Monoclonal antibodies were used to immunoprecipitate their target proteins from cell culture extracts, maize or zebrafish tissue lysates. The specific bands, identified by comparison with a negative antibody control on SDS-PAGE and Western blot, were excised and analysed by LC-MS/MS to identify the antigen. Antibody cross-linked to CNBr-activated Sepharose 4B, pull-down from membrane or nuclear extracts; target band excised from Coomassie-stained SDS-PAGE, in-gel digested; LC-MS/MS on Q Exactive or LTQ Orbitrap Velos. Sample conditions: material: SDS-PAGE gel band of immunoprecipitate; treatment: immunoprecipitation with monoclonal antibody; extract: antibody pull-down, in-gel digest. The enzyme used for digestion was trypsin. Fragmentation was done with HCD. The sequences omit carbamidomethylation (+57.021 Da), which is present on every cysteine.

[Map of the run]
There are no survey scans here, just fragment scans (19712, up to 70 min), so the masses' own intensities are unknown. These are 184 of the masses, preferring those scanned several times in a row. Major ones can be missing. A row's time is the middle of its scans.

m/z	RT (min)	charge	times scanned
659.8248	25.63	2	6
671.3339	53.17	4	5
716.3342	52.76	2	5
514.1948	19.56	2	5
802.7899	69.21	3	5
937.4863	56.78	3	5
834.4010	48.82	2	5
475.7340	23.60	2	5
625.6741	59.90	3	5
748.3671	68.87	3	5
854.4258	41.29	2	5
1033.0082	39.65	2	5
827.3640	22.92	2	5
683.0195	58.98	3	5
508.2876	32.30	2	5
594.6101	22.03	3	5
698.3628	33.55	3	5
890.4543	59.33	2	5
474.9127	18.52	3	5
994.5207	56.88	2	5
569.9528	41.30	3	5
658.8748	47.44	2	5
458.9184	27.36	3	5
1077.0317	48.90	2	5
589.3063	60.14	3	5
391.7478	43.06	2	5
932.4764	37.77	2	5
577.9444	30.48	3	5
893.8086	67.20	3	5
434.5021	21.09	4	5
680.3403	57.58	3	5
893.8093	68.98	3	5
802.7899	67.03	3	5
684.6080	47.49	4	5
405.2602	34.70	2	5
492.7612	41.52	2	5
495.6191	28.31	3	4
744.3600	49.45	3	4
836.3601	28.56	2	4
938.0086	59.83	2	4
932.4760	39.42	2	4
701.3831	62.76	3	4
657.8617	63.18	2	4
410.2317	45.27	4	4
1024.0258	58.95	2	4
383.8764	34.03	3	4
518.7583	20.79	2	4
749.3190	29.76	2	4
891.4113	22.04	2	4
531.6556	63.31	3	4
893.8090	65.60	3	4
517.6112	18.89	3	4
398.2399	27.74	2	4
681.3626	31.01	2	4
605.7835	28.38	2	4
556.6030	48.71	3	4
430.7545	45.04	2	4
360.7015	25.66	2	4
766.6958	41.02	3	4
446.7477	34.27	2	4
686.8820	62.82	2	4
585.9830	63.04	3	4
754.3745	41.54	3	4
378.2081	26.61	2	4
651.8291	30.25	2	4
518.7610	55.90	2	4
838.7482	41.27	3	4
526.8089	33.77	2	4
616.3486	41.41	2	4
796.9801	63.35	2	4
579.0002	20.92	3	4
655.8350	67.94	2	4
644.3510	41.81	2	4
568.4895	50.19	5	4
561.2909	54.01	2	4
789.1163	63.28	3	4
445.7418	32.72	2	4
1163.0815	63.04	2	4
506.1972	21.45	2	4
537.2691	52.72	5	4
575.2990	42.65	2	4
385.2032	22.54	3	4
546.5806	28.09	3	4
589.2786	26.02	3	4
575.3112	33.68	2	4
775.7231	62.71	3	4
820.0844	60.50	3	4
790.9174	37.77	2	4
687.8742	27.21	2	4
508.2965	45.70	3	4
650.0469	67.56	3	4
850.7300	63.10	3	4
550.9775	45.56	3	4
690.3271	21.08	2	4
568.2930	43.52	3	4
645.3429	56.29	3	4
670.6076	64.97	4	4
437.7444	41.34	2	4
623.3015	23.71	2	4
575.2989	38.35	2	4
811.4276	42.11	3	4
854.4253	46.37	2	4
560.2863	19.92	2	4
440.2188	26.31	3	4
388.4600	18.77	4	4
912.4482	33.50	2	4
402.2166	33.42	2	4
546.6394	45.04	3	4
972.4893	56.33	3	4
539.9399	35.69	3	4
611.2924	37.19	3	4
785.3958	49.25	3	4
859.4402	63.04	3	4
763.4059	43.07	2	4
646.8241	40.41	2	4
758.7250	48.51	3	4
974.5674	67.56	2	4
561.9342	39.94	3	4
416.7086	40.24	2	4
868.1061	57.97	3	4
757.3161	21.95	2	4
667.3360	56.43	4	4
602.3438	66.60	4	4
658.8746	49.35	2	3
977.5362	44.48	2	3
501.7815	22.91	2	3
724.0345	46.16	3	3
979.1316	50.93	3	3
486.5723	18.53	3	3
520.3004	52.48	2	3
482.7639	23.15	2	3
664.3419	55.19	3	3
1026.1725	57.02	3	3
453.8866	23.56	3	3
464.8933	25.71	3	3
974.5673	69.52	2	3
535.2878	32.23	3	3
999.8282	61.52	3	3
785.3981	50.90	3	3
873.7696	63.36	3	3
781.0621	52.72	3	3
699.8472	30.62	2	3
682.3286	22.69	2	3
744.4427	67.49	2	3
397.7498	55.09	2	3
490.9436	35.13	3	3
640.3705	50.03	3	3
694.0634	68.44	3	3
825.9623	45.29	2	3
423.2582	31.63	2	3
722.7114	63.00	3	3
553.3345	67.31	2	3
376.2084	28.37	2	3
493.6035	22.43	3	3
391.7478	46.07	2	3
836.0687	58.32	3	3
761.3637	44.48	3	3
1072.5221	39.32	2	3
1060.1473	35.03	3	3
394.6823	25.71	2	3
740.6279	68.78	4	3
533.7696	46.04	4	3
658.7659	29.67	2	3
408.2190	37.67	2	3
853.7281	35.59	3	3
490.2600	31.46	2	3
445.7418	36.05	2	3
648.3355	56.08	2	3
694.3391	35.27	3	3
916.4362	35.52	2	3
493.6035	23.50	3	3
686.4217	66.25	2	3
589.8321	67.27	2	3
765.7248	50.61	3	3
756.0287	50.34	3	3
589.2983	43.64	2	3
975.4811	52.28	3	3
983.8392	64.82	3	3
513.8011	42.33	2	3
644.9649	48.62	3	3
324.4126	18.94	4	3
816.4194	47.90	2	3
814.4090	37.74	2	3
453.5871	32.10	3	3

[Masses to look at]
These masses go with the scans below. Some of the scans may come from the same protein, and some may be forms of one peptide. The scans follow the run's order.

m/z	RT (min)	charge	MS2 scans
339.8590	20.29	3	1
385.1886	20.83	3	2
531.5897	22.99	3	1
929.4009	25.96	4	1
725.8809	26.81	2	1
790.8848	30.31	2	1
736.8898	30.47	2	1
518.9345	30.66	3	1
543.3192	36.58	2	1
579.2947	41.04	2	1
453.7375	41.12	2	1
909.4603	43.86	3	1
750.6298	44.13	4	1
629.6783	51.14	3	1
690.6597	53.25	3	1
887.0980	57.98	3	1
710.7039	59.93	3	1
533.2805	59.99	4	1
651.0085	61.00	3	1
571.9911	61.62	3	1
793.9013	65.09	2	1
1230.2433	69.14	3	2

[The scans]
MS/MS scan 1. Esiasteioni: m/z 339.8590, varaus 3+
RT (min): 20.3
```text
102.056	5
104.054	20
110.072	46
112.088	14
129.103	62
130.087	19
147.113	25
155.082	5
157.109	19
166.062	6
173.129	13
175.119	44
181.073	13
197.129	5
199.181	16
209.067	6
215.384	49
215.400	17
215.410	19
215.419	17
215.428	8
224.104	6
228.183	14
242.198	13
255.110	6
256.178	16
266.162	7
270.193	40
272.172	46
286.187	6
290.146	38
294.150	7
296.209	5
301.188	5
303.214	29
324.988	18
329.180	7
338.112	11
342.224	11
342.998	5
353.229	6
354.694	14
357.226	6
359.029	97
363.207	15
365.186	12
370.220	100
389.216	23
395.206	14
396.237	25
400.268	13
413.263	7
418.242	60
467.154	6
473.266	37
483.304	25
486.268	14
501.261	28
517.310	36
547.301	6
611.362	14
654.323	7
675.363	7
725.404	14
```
Ions assigned: immonium M 104.054, immonium R-17 112.088, y1-18 129.103, y1-17 130.087, y1 147.113, a2 228.183, b2 256.178, y2-17 286.187, y2 303.214, a3 342.224, b3 370.220, y3 418.242, a4 473.266, b4 501.261, y4 517.310
Candidate peptides: {"RVNMVDRK": "very strong, 99%"}
Source protein: Syntaxin-8 (STX8, Q9UNK0, Homo sapiens)

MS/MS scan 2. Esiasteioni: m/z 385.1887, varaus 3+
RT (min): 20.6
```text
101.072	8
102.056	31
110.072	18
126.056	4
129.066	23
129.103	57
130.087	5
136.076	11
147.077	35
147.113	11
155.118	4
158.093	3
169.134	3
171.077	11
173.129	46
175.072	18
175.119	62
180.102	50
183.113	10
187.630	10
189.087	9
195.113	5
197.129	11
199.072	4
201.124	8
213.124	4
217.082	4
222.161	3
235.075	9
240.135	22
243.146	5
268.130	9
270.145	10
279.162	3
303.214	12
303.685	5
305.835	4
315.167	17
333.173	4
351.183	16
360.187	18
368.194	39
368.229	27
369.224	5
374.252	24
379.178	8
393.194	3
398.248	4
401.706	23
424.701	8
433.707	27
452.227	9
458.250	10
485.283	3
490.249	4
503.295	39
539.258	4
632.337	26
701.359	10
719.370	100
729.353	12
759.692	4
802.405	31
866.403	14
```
Ions assigned: immonium E 102.056, a2 147.077, y1-17 158.093, int. SL-28 173.129, b2 175.072, y1 175.119, int. SL-18 183.113, y3^2 187.630, int. SE-28 189.087, int. SE-18 199.072, int. SL 201.124, int. SE 217.082, int. M[Oxidation]S 235.075, y4-18^2 243.146, b3-18 270.145, y2 303.214, y6-18^2 351.183, y6^2 360.187, y3 374.252, y7-64^2 401.706, y7-18^2 424.701, y7^2 433.707, y8-64^2 458.250, y4-18 485.283, y8^2 490.249, y4 503.295, y5 632.337, y6-18 701.359, y6 719.370, y7-64 802.405, y7 866.403
Candidate peptides: {"SSLM[Oxidation]SEEAKR": "very strong, 99%"}
Source protein: Syntaxin-8 (STX8, Q9UNK0, Homo sapiens)

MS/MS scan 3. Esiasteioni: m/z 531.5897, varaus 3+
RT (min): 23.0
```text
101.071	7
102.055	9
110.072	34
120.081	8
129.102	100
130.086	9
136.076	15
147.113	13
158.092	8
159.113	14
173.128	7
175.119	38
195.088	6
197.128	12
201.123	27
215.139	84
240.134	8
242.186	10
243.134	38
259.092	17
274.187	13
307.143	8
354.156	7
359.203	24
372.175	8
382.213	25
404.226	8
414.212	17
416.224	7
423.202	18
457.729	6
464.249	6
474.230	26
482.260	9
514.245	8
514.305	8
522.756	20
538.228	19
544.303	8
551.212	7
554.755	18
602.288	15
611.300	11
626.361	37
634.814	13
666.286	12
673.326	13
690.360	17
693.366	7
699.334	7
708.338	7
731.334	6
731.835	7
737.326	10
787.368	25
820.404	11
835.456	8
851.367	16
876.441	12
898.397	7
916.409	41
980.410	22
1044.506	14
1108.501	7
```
Ions assigned: immonium Q 101.071, immonium E 102.055, y1-17 158.092, y1 175.119, a2 215.139, b2 243.134, y3-64 359.203, b3 372.175, y3 423.202, y4-64 474.230, y9-64^2 522.756, y4 538.228, y9^2 554.755, y10-18^2 602.288, y10^2 611.300, y5 666.286, y6-64 673.326, y12-18^2 731.334, y12-18^2 13C 731.835, y6 737.326, y7-64 787.368, y7 851.367, y8-64 916.409, y8 980.410, y9-64 1044.506, y9 1108.501
Candidate peptides: {"LEEIKENAQDTM[Oxidation]R": "very strong, 99%"}
Source protein: Torsin-1A-interacting protein 2 (TOR1AIP2, Q8NFQ8, Homo sapiens)

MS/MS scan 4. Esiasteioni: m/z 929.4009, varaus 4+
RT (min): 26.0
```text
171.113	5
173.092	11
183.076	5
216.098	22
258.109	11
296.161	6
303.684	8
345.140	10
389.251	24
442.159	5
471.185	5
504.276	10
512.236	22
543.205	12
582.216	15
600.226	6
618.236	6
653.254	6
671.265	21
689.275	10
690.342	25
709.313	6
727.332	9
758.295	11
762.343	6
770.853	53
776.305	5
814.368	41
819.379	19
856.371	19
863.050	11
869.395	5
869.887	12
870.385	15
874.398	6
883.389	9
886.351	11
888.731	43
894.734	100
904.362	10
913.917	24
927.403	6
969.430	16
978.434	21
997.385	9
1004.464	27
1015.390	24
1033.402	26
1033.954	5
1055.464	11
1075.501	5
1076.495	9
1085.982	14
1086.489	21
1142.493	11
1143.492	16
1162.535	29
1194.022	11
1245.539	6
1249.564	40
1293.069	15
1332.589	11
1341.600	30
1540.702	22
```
Ions assigned: a2 173.092, b2-18 183.076, int. SQ 216.098, int. QE 258.109, int. PPT 296.161, int. SQE 345.140, y3 389.251, b5-18 442.159, y4 504.276, int. PPTTD 512.236, b6-18 543.205, b7-18 600.226, b7 618.236, b8-18 671.265, b8 689.275, y6 690.342, b9-18 758.295, y15-17^2 762.343, y15^2 770.853, b9 776.305, y16^2 814.368, y7 819.379, y17-18^2 869.395, y17-17^2 869.887, y17-17^2 13C 870.385, b10-18 886.351, y26^3 894.734, b10 904.362, y18^2 913.917, y19-18^2 969.430, y19^2 978.434, y9 1004.464, b11-18 1015.390, b11 1033.402, y20-17^2 1033.954, y10 1075.501, y21^2 1085.982, y21^2 13C 1086.489, y22^2 1143.492, y11 1162.535, y23^2 1194.022, y12 1249.564, y25^2 1293.069, y26-18^2 1332.589, y26^2 1341.600, y15 1540.702
Candidate peptides: {"EASDGTGASQEPPTTDSQEAQSPGHSSAGQEGEDTLR": "very strong, 99%"}
Source protein: Torsin-1A-interacting protein 2 (TOR1AIP2, Q8NFQ8, Homo sapiens)

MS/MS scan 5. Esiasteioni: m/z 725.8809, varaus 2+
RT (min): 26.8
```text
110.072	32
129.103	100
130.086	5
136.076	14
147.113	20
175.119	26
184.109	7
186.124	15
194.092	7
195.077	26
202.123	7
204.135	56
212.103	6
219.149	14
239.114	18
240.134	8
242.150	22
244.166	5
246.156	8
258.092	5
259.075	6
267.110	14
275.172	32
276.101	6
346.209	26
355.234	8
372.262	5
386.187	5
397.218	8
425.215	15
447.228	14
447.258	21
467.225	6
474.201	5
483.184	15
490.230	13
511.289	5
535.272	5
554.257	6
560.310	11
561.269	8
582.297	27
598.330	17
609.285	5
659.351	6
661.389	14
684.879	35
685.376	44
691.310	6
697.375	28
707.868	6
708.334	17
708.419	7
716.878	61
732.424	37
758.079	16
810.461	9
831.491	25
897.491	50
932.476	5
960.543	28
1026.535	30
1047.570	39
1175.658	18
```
Ions assigned: y1-18 129.103, y1-17 130.086, y1 147.113, y2-18 186.124, y2 204.135, b2-64 212.103, b2-18 258.092, b2-17 259.075, y3 275.172, b2 276.101, y4 346.209, b3-18 386.187, y5 447.258, b4-17 474.201, y7 661.389, precursor-18^2 716.878, y8 732.424, y9 831.491, y10 960.543, y11 1047.570, y12 1175.658
Candidate peptides: {"QM[Oxidation]KSEVATLTAAGK": "very strong, 99%"}
Source protein: ATP synthase F(1) complex subunit gamma, mitochondrial (ATP5F1C, P36542, Homo sapiens)

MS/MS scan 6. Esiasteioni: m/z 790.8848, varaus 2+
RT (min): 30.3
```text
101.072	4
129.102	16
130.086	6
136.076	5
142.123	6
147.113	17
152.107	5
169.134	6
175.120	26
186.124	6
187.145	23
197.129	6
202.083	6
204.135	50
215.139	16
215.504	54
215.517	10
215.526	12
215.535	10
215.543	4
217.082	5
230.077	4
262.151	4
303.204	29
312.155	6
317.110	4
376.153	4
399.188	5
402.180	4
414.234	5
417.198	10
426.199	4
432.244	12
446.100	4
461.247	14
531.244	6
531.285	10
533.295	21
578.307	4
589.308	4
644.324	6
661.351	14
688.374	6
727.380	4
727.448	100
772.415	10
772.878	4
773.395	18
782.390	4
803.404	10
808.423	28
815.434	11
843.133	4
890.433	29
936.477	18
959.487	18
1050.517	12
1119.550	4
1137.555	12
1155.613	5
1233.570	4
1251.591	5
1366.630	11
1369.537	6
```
Ions assigned: immonium Q 101.072, y1-18 129.102, y1-17 130.086, y1 147.113, y2-18 186.124, a2 187.145, b2-18 197.129, y2 204.135, b2 215.139, y3 303.204, b3-18 312.155, int. N[Deamidated]NS 317.110, y4-18 414.234, b4-18 426.199, y4 432.244, b5 531.244, y5 533.295, y6-17 644.324, y6 661.351, y7 808.423, y8 936.477, y9 1050.517, y10-18 1119.550, y10 1137.555, y11-18 1233.570, y11 1251.591, y12 1366.630
Candidate peptides: {"LTN[Deamidated]NSNQFQTEVGK": "strong, 90%"}
Source protein: Integrin beta-2 (ITGB2, P05107, Homo sapiens)

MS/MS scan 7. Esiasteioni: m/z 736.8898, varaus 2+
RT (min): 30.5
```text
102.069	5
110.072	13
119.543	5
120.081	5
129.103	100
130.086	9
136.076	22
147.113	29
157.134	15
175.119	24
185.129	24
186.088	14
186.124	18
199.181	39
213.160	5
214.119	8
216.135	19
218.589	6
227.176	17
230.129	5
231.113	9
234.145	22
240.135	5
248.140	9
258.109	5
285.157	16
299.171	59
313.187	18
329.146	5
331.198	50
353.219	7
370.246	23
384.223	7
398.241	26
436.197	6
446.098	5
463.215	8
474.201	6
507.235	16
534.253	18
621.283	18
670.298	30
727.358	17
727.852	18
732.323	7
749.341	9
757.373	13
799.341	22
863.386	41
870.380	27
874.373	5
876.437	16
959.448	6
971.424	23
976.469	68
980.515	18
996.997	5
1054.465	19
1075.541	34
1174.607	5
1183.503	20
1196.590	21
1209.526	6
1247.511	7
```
Ions assigned: y1-18 129.103, y1-17 130.086, y1 147.113, a2 157.134, b2 185.129, y2-18 216.135, y2 234.145, int. ANV 285.157, b3 299.171, int. NVV 313.187, a4 370.246, int. ANVV 384.223, b4 398.241, y4 463.215, y5 534.253, y6 621.283, y7-17 732.323, y7 749.341, y8 863.386, y9-17 959.448, y9 976.469, y10 1075.541, y11 1174.607
Candidate peptides: {"IANVVINQSANDSK": "very strong, 99%"}
Source protein: TATA-binding protein-associated factor 172 (BTAF1, O14981, Homo sapiens)
Likely co-fragmented peptide: LIEM[Oxidation]TAEYACTR/2 at m/z 737.34, with y1 175.119, b2 227.176, y3 436.197, y4 507.235, y5 670.298, y6 799.341, y7 870.380, y8 971.424, y10 1247.511

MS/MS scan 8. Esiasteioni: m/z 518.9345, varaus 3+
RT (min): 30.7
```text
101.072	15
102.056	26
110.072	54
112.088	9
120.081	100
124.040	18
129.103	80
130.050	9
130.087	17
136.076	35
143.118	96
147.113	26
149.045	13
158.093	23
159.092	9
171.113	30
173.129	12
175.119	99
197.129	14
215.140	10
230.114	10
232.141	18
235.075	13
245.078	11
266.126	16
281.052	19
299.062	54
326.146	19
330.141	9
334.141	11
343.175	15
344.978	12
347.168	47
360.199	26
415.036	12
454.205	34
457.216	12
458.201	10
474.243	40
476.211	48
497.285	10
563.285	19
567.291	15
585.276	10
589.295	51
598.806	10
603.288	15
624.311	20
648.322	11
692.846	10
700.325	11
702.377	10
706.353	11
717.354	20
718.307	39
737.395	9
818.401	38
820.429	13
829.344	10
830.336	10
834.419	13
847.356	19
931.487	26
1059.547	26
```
Ions assigned: immonium Q 101.072, immonium E 102.056, immonium H 110.072, immonium R-17 112.088, a2 143.118, y1-17 158.093, b2 171.113, y1 175.119, int. IT-18 197.129, int. IT 215.140, int. TQ 230.114, int. HQ 266.126, int. STH 326.146, y3-17 330.141, y3 347.168, b7-18^2 360.199, int. STHQ 454.205, y4-18 458.201, y4 476.211, y5 589.295, y10^2 598.806, b6 624.311, y12^2 692.846, y6-17 700.325, y6 717.354, b7 737.395, y7 818.401, b8-18 820.429, y8 931.487, y9 1059.547
Candidate peptides: {"AVSTHQITQLEGDR": "very strong, 99%"}
Source protein: Syntaxin-8 (STX8, Q9UNK0, Homo sapiens)
Likely co-fragmented peptide: TKADFFEDENGQR/3 at m/z 519.57, with y4 474.243, b5 563.285, y5 603.288, y7 847.356

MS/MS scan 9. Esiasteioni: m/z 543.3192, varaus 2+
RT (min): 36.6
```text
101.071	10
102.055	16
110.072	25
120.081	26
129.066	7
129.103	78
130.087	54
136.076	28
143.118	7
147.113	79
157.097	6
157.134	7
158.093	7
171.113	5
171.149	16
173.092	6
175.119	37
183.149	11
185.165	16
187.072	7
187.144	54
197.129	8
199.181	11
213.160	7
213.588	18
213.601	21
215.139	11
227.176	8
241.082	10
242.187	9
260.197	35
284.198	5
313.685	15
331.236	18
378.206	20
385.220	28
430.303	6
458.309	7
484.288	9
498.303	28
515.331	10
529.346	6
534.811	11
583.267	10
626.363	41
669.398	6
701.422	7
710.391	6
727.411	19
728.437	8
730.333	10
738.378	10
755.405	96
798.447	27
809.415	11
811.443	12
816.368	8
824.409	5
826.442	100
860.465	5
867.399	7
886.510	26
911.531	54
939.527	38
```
Ions assigned: immonium Q 101.071, immonium E 102.055, y1-18 129.103, y1-17 130.087, y1 147.113, y2-18 242.187, y2 260.197, b5^2 313.685, y3 331.236, b6^2 378.206, b3 385.220, b4 498.303, precursor-17^2 534.811, b5 626.363, y6 701.422, a6 727.411, b6-17 738.378, b6 755.405, a7 798.447, b7-17 809.415, b7 826.442, a8 911.531, b8 939.527
Candidate peptides: {"RLDIQEALK": "very strong, 99%"}
Source protein: SWI/SNF-related matrix-associated actin-dependent regulator of chromatin subfamily D member 1 (SMARCD1, Q96GM5, Homo sapiens)

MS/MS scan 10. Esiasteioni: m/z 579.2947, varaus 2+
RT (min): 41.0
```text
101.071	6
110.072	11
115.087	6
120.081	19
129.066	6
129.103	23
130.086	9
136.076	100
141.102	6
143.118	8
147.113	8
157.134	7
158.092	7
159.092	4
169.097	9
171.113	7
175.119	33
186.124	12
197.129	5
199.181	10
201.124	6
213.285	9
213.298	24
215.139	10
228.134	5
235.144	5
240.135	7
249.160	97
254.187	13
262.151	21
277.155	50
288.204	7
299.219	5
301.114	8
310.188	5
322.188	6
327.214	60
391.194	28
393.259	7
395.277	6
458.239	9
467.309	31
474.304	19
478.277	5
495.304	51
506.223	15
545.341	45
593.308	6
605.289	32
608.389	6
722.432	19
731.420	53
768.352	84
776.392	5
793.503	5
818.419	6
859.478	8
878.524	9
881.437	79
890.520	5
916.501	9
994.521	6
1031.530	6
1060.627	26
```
Ions assigned: immonium Y 136.076, y1-17 158.092, y1 175.119, a2 249.160, y2 262.151, b2 277.155, y3 391.194, y4 506.223, y5 605.289, y6 768.352, y7 881.437, y8 994.521
Candidate peptides: {"YLIYVDESR": "very strong, 99%"}
Source protein: Integrin beta-2 (ITGB2, P05107, Homo sapiens)

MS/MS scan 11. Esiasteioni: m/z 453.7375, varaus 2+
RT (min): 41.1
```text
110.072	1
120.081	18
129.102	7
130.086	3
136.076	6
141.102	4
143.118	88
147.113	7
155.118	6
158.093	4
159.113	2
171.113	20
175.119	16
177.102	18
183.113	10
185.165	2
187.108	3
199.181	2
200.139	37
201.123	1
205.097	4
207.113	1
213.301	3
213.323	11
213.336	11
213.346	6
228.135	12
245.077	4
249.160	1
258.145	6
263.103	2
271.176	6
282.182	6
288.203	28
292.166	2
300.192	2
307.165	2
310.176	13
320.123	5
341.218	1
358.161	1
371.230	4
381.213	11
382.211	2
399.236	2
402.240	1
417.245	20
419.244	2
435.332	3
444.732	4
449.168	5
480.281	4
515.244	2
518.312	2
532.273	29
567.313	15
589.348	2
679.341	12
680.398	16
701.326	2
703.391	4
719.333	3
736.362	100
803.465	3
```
Ions assigned: immonium F 120.081, a2 143.118, y1-17 158.093, b2 171.113, y1 175.119, int. GF-28 177.102, a3 200.139, int. GF 205.097, b3 228.135, int. DE 245.077, int. FD 263.103, y2-17 271.176, y2 288.203, int. GFD 320.123, int. DEI 358.161, y3-18 399.236, y3 417.245, precursor-18^2 444.732, int. GFDE 449.168, y4-17 515.244, y4 532.273, y5 679.341, y6-17 719.333, y6 736.362
Candidate peptides: {"GLGFDEIR": "very strong, 99%"}
Source protein: Syntaxin-8 (STX8, Q9UNK0, Homo sapiens)

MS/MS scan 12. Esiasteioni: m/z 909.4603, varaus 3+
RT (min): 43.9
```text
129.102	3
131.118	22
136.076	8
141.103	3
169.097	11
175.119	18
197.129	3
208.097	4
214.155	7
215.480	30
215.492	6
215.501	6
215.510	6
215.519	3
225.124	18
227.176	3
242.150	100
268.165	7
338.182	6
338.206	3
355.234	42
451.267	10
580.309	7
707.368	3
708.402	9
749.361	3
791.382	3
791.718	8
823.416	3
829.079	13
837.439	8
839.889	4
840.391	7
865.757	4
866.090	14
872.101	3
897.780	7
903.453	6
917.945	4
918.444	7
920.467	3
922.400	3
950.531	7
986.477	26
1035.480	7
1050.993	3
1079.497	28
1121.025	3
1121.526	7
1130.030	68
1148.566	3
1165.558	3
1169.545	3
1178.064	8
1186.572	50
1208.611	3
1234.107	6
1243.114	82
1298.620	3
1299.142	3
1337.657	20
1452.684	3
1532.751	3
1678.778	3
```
Ions assigned: immonium Y 136.076, y1 175.119, a2 214.155, b2-17 225.124, int. LL 227.176, b2 242.150, y2 338.182, b3-17 338.206, b3 355.234, y3 451.267, y4 580.309, y5 708.402, y19^3 791.382, y19^3 13C 791.718, y20^3 829.079, y6 837.439, y13^2 839.889, precursor-18^3 903.453, y14^2 917.945, y14^2 13C 918.444, y7 950.531, y15^2 986.477, y16^2 1050.993, y17^2 1079.497, y18-18^2 1121.025, y18-17^2 1121.526, y18^2 1130.030, y19-17^2 1178.064, y19^2 1186.572, y9 1208.611, y20-18^2 1234.107, y20^2 1243.114, y21-17^2 1298.620, y10 1337.657, y11 1452.684, y13 1678.778
Candidate peptides: {"LQLLTGEHRPEDEEELEKELYR": "very strong, 99%"}
Source protein: Metaxin-1 (MTX1, Q13505, Homo sapiens)

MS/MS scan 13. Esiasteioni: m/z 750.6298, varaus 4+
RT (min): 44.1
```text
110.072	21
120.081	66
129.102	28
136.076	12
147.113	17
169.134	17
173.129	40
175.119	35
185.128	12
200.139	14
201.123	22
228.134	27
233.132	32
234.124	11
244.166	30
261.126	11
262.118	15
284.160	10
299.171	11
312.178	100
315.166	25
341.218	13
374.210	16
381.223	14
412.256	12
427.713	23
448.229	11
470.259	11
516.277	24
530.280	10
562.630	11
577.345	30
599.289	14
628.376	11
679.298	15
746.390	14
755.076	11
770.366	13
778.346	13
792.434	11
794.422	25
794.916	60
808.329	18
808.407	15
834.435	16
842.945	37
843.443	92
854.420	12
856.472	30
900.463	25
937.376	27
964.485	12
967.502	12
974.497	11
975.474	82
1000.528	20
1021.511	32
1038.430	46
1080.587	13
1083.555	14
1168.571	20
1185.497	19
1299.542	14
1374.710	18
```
Ions assigned: immonium H 110.072, immonium F 120.081, y1 175.119, a2 200.139, b2 228.134, int. VPS 284.160, y2 312.178, int. LQV 341.218, y14^3 530.280, y15^3 562.630, y5 599.289, y13^2 746.390, b7 770.366, y14^2 794.916, y15-18^2 834.435, y15^2 843.443, y16^2 900.463, b18-18^2 964.485
Candidate peptides: {"LNEQEGVPSVFNPPPSRPLQVN[Deamidated]TADHR": "very weak, 35%", "another sequence or form": "moderate, 65%"}
Source protein: FAS-associated factor 2 (FAF2, Q96CS3, Homo sapiens), if the peptide is right

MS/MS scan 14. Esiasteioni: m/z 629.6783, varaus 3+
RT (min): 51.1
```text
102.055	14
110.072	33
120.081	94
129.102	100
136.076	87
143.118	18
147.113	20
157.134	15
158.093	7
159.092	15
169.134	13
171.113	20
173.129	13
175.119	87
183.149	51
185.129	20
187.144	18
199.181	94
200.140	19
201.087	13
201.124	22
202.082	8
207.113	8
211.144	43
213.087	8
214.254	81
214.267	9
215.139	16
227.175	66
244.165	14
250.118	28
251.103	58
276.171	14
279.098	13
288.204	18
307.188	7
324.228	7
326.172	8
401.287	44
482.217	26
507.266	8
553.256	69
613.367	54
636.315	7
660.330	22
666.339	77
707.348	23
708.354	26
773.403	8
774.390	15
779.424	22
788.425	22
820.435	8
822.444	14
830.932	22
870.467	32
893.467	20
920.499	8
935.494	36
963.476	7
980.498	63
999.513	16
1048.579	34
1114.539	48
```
Ions assigned: immonium E 102.055, immonium F 120.081, y1-17 158.093, y1 175.119, a2 199.181, b2 227.175, y2 288.204, y5^2 307.188, int. PDL 326.172, y3 401.287, y5 613.367, y14^2 774.390, y15^2 830.932, y8 870.467, y9 999.513, y10 1114.539
Candidate peptides: {"LLLASFKN[Deamidated]EGAEPDLIR": "very strong, 99%"}
Source protein: Syntaxin-8 (STX8, Q9UNK0, Homo sapiens)

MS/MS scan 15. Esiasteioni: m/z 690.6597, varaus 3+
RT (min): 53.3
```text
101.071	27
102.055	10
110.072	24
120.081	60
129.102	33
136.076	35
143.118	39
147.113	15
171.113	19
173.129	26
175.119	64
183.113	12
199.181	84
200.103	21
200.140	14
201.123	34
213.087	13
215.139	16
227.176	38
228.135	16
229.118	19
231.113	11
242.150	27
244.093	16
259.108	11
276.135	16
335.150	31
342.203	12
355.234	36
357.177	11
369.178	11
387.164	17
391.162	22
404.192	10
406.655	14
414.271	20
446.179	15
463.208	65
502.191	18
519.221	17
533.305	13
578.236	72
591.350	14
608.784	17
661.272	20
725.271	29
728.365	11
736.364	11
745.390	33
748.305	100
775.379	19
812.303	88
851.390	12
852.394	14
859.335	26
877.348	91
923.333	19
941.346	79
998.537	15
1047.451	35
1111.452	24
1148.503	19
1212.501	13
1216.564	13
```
Ions assigned: immonium Q 101.071, immonium E 102.055, immonium F 120.081, int. GI-28 143.118, int. GI 171.113, y1 175.119, a2 199.181, int. DL-28 201.123, int. LT 215.139, b2 227.176, int. DL 229.118, int. LQ 242.150, int. QD 244.093, int. QF 276.135, y2 335.150, b3 355.234, int. QDL 357.177, int. FQD 391.162, int. QFQ 404.192, y6^2 406.655, y3-17 446.179, y3 463.208, int. QFQD 519.221, y4 578.236, y5-64 661.272, y5 725.271, b6-17 728.365, b6 745.390, y6-64 748.305, y6 812.303, y7-64 877.348, y7-18 923.333, y7 941.346, b9-18 998.537, y9-64 1047.451, y9 1111.452, y10-64 1148.503, y10 1212.501
Candidate peptides: {"LLQFQDLTGIESM[Oxidation]DQCR": "moderate, 65%", "LLQFQDLTGLESM[Oxidation]DQCR": "very weak, 15%", "LIQFQDLTGLESM[Oxidation]DQCR": "very weak, 15%"}
Mass alone cannot separate the I and L versions.
Source protein: FAS-associated factor 2 (FAF2, Q96CS3, Homo sapiens)

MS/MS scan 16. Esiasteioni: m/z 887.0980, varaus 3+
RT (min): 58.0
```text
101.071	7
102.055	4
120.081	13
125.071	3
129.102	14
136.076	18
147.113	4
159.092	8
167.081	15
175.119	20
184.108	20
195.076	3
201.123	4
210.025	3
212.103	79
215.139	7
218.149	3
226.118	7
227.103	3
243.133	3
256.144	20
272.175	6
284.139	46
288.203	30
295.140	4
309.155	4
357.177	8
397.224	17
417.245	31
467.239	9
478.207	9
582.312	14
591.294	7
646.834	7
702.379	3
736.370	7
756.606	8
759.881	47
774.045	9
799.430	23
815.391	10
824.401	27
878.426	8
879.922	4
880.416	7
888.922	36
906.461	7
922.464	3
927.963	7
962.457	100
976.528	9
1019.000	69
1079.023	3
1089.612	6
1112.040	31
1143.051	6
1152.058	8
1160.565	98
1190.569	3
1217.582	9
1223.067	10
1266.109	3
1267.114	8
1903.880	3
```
Relative to scan 11, this peptide measures about 1752.81 Da heavier. Shared peaks include scan 11's y1, y2 and y3.
Ions assigned: a2 101.071, immonium E 102.055, immonium F 120.081, immonium W 159.092, y1 175.119, int. PN-28 184.108, int. PN 212.103, int. EI-28 215.139, b3 226.118, int. EP 227.103, int. EI 243.133, int. PW-28 256.144, int. PW 284.139, y2 288.203, int. PNP 309.155, int. PWL 397.224, y3 417.245, y10^2 582.312, y11^2 646.834, b7 736.370, y13^2 759.881, y14-18^2 815.391, y14^2 824.401, y15-18^2 879.922, y15-17^2 880.416, y15^2 888.922, y8 906.461, b17^2 962.457, y17^2 1019.000, y18^2 1112.040, y19-17^2 1152.058, y19^2 1160.565, y20^2 1217.582, y21^2 1266.109
Candidate peptides: {"GAPNPWLFEEPEETRGLGFDEIR": "very strong, 99%"}
Source protein: Syntaxin-8 (STX8, Q9UNK0, Homo sapiens)

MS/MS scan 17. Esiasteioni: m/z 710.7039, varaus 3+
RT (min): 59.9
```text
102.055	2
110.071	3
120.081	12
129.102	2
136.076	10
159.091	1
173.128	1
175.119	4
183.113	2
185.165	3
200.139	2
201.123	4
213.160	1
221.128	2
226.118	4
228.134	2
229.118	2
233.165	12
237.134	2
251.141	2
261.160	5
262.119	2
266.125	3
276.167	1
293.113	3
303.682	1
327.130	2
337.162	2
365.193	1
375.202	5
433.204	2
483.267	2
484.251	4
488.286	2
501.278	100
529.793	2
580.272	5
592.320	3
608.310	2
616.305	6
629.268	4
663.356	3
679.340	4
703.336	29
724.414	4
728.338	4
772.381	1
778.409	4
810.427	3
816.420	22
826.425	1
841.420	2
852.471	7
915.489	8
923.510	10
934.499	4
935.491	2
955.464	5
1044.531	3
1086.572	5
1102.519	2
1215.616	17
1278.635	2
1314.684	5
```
Ions assigned: immonium E 102.055, immonium H 110.071, immonium F 120.081, immonium Y 136.076, int. LS-28 173.128, y1 175.119, int. LS-18 183.113, int. LV-28 185.165, int. NL-28 200.139, int. LS 201.123, int. LV 213.160, int. PQ 226.118, int. NL 228.134, int. EV 229.118, a2 233.165, int. VH 237.134, y4^2 251.141, b2 261.160, int. FN 262.119, int. HQ 266.125, y2 276.167, int. YE 293.113, int. HQA 337.162, int. VHQ 365.193, b3 375.202, y4-18 483.267, y4-17 484.251, b4 488.286, y4 501.278, b10^2 608.310, y5 616.305, y6 703.336, b6 724.414, y13^2 772.381, y7 816.420, b7 852.471, y8 915.489, b8 923.510, y9 1044.531, b9 1086.572, b10 1215.616, y11 1278.635, b11 1314.684
Candidate peptides: {"LFNLVHQAYEVLSDPQTR": "very strong, 99%"}
Source protein: DnaJ homolog subfamily C member 11 (DNAJC11, Q9NVH1, Homo sapiens)

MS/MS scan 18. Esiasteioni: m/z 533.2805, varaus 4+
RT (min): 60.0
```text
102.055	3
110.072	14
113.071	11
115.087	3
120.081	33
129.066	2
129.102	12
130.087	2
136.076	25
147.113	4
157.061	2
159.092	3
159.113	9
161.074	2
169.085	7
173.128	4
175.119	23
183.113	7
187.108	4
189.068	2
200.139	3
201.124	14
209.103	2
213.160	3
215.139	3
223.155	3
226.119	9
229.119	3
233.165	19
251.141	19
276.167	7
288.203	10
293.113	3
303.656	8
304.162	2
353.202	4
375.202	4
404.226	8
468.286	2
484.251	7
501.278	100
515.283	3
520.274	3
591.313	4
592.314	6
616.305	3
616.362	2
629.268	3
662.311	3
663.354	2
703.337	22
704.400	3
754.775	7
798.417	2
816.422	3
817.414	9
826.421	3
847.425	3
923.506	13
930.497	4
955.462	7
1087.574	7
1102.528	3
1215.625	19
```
The same neutral mass as scan 17, at another charge and at about the same time. Shared peaks include that scan's b10, y1, y2, y4, y4^2, y5, y6 and y7.
Ions assigned: immonium E 102.055, immonium H 110.072, immonium F 120.081, immonium Y 136.076, int. LS-28 173.128, y1 175.119, int. LS-18 183.113, int. LS 201.124, int. LV 213.160, int. PQ 226.119, int. EV 229.119, a2 233.165, y4^2 251.141, y2 276.167, int. YE 293.113, b3 375.202, y3 404.226, y4-17 484.251, y4 501.278, y5 616.305, y6 703.337, y7-18 798.417, y7 816.422, b8 923.506, b10 1215.625
Candidate peptides: {"LFNLVHQAYEVLSDPQTR": "very strong, 99%"}
Source protein: DnaJ homolog subfamily C member 11 (DNAJC11, Q9NVH1, Homo sapiens)

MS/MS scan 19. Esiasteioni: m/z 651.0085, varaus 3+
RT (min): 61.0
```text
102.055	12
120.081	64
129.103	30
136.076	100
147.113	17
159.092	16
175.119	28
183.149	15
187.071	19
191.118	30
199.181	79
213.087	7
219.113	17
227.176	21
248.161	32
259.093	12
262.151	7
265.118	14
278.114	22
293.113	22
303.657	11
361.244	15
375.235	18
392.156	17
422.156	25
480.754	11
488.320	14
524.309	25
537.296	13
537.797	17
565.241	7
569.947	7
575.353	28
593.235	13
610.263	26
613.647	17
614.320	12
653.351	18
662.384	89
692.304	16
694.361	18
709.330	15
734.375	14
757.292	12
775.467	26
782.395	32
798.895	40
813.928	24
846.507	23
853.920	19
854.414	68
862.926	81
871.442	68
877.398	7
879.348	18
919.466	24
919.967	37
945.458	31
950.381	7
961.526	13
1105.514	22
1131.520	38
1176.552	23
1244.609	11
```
Ions assigned: immonium E 102.055, y1 175.119, a2 199.181, b2 227.176, y2 262.151, y3 375.235, y4 488.320, y5 575.353, y6 662.384, y14^2 734.375, y7 775.467, y15^2 798.895, y8 846.507, y16-18^2 853.920, y16-17^2 854.414, y16^2 862.926, b8 877.398, y17^2 919.466, y17^2 13C 919.967, y9 961.526, b10 1105.514, b11 1176.552
Candidate peptides: {"IIQEQDAGLDALSSIISR and a sodium ion in place of a proton (+21.982 Da), position not fixed by the fragments": "strong, 90%"}
Source protein: Syntaxin-8 (STX8, Q9UNK0, Homo sapiens)

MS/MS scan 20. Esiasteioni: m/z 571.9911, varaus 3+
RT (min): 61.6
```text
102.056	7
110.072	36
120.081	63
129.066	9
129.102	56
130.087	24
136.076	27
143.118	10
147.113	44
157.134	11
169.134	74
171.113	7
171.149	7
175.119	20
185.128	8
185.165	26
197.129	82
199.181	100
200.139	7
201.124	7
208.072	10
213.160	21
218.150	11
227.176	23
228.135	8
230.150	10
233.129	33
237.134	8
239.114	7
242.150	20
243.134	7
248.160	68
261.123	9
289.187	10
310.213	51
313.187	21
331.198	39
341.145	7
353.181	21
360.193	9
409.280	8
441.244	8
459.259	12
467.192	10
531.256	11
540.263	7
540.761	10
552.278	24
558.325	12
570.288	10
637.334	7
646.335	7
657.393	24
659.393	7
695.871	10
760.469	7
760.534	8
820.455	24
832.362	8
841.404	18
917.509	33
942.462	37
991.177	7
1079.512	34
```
Ions assigned: immonium H 110.072, immonium F 120.081, y1-18 129.102, y1-17 130.087, y1 147.113, a2 199.181, b2 227.176, y2-18 230.150, y2 248.160, int. LPV 310.213, int. PVLV 409.280, int. TFW[Dioxidation] 467.192, y8-18^2 531.256, y8^2 540.263, y8^2 13C 540.761, y10-18^2 637.334, y10^2 646.335, y11^2 695.871, y6 841.404, y7 942.462, y8 1079.512
Candidate peptides: {"LLPVLVHTFW[Dioxidation]IDTK": "strong, 85%", "another sequence or form": "very weak, 15%"}
Source protein: Metaxin-1 (MTX1, Q13505, Homo sapiens)

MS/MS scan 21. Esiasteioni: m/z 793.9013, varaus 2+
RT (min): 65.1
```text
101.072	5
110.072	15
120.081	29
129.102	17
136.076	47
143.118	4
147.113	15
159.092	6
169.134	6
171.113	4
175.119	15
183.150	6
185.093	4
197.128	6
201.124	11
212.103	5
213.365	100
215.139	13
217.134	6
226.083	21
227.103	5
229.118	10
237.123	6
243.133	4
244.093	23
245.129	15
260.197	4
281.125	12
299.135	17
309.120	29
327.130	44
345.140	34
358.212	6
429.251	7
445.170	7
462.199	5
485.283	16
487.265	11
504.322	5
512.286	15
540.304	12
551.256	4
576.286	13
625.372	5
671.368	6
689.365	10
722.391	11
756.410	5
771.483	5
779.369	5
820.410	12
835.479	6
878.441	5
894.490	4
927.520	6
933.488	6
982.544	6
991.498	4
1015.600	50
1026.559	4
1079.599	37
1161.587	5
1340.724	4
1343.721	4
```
Ions assigned: immonium F 120.081, y1-18 129.102, immonium Y 136.076, y1 147.113, b2-18 226.083, b2 244.093, y2 260.197, b3-18 327.130, b3 345.140, int. PFL 358.212, int. PFLA 429.251, y4 504.322, y9^2 540.304, int. PFLAM[Oxidation] 576.286, int. PFLAM[Oxidation]I 689.365, y6 722.391, y7-64 771.483, y7 835.479, y8 982.544, y9-64 1015.600, y9 1079.599, y11 1343.721
Candidate peptides: {"ENTYPFLAM[Oxidation]IMLK": "strong, 95%"}
Source protein: FAS-associated factor 2 (FAF2, Q96CS3, Homo sapiens)

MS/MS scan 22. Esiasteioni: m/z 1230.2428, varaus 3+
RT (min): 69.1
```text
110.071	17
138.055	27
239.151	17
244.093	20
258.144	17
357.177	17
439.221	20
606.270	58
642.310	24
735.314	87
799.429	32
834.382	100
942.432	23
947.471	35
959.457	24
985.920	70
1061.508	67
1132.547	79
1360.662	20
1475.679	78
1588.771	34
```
Ions assigned: b2-18 239.151, int. NE 244.093, y2-18 258.144, int. NEL 357.177, y5 606.270, y6 735.314, y7 834.382, b8-17 942.432, y8 947.471, b8 959.457, b17-17^2 985.920, y9 1061.508, y10 1132.547, y12 1360.662, y13 1475.679, y14 1588.771
Candidate peptides: {"QKQM[Oxidation]GQEIGNELDEQNEIIDDLANLVENTDEK": "strong, 90%"}
Source protein: Syntaxin-8 (STX8, Q9UNK0, Homo sapiens)

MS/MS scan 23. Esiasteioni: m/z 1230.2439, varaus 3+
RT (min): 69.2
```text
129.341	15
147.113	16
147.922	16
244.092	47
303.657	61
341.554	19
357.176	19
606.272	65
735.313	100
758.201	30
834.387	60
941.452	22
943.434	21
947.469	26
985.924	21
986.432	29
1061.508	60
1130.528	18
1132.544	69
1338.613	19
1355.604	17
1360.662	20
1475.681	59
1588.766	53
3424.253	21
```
The same precursor as scan 22 and at about the same time. Shared peaks include scan 22's y6, y7, y8, y9, y10, y12, y13 and y14.
Ions assigned: y1 147.113, int. NE 244.092, int. NEL 357.176, y5 606.272, y6 735.313, y7 834.387, b8-18 941.452, y8 947.469, b17-17^2 985.924, b17-17^2 13C 986.432, y9 1061.508, b10 1130.528, y10 1132.544, y12 1360.662, y13 1475.681, y14 1588.766
Candidate peptides: {"QKQM[Oxidation]GQEIGNELDEQNEIIDDLANLVENTDEK": "strong, 90%"}
Source protein: Syntaxin-8 (STX8, Q9UNK0, Homo sapiens)

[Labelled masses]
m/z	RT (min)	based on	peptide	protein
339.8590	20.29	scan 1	RVNMVDRK	STX8
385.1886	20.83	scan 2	SSLM[Oxidation]SEEAKR	STX8
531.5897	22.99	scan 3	LEEIKENAQDTM[Oxidation]R	TOR1AIP2
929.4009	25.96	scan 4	EASDGTGASQEPPTTDSQEAQSPGHSSAGQEGEDTLR	TOR1AIP2
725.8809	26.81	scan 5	QM[Oxidation]KSEVATLTAAGK	ATP5F1C
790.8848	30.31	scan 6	LTN[Deamidated]NSNQFQTEVGK	ITGB2
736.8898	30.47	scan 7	IANVVINQSANDSK	BTAF1
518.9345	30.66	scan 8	AVSTHQITQLEGDR	STX8
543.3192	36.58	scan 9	RLDIQEALK	SMARCD1
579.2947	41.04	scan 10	YLIYVDESR	ITGB2
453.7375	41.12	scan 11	GLGFDEIR	STX8
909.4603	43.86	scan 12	LQLLTGEHRPEDEEELEKELYR	MTX1
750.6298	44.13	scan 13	LNEQEGVPSVFNPPPSRPLQVN[Deamidated]TADHR (only a guess)	FAF2, if the peptide is right
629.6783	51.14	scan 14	LLLASFKN[Deamidated]EGAEPDLIR	STX8
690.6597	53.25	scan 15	LLQFQDLTGIESM[Oxidation]DQCR (I or L uncertain)	FAF2
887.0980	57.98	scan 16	GAPNPWLFEEPEETRGLGFDEIR	STX8
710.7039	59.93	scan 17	LFNLVHQAYEVLSDPQTR	DNAJC11
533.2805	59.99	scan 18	LFNLVHQAYEVLSDPQTR	DNAJC11
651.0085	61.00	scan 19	IIQEQDAGLDALSSIISR with a sodium ion in place of a proton (+21.982 Da); the site is not settled	STX8
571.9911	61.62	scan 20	LLPVLVHTFW[Dioxidation]IDTK	MTX1
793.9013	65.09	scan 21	ENTYPFLAM[Oxidation]IMLK	FAF2
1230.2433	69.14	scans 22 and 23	QKQM[Oxidation]GQEIGNELDEQNEIIDDLANLVENTDEK	STX8

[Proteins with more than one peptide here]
- Scans 1, 2, 8, 11, 14, 16, 19, 22 and 23: 8 peptides of Syntaxin-8 (STX8, Q9UNK0, Homo sapiens). These scans cover residues 65-78, 92-141, 147-196 and 203-210 of its 236 residues.
- Scans 3 and 4: 2 peptides of Torsin-1A-interacting protein 2 (TOR1AIP2, Q8NFQ8, Homo sapiens). These scans cover residues 142-178 and 196-208 of its 470 residues.
- Scans 6 and 10: 2 peptides of Integrin beta-2 (ITGB2, P05107, Homo sapiens). These scans cover residues 210-223 and 685-693 of its 769 residues.
- Scans 12 and 20: 2 peptides of Metaxin-1 (MTX1, Q13505, Homo sapiens). These scans cover residues 253-266 and 300-321 of its 466 residues.
- Scans 15 and 21: 2 peptides of FAS-associated factor 2 (FAF2, Q96CS3, Homo sapiens). These scans cover residues 17-33 and 227-239 of its 445 residues. Scan 13 may belong here too.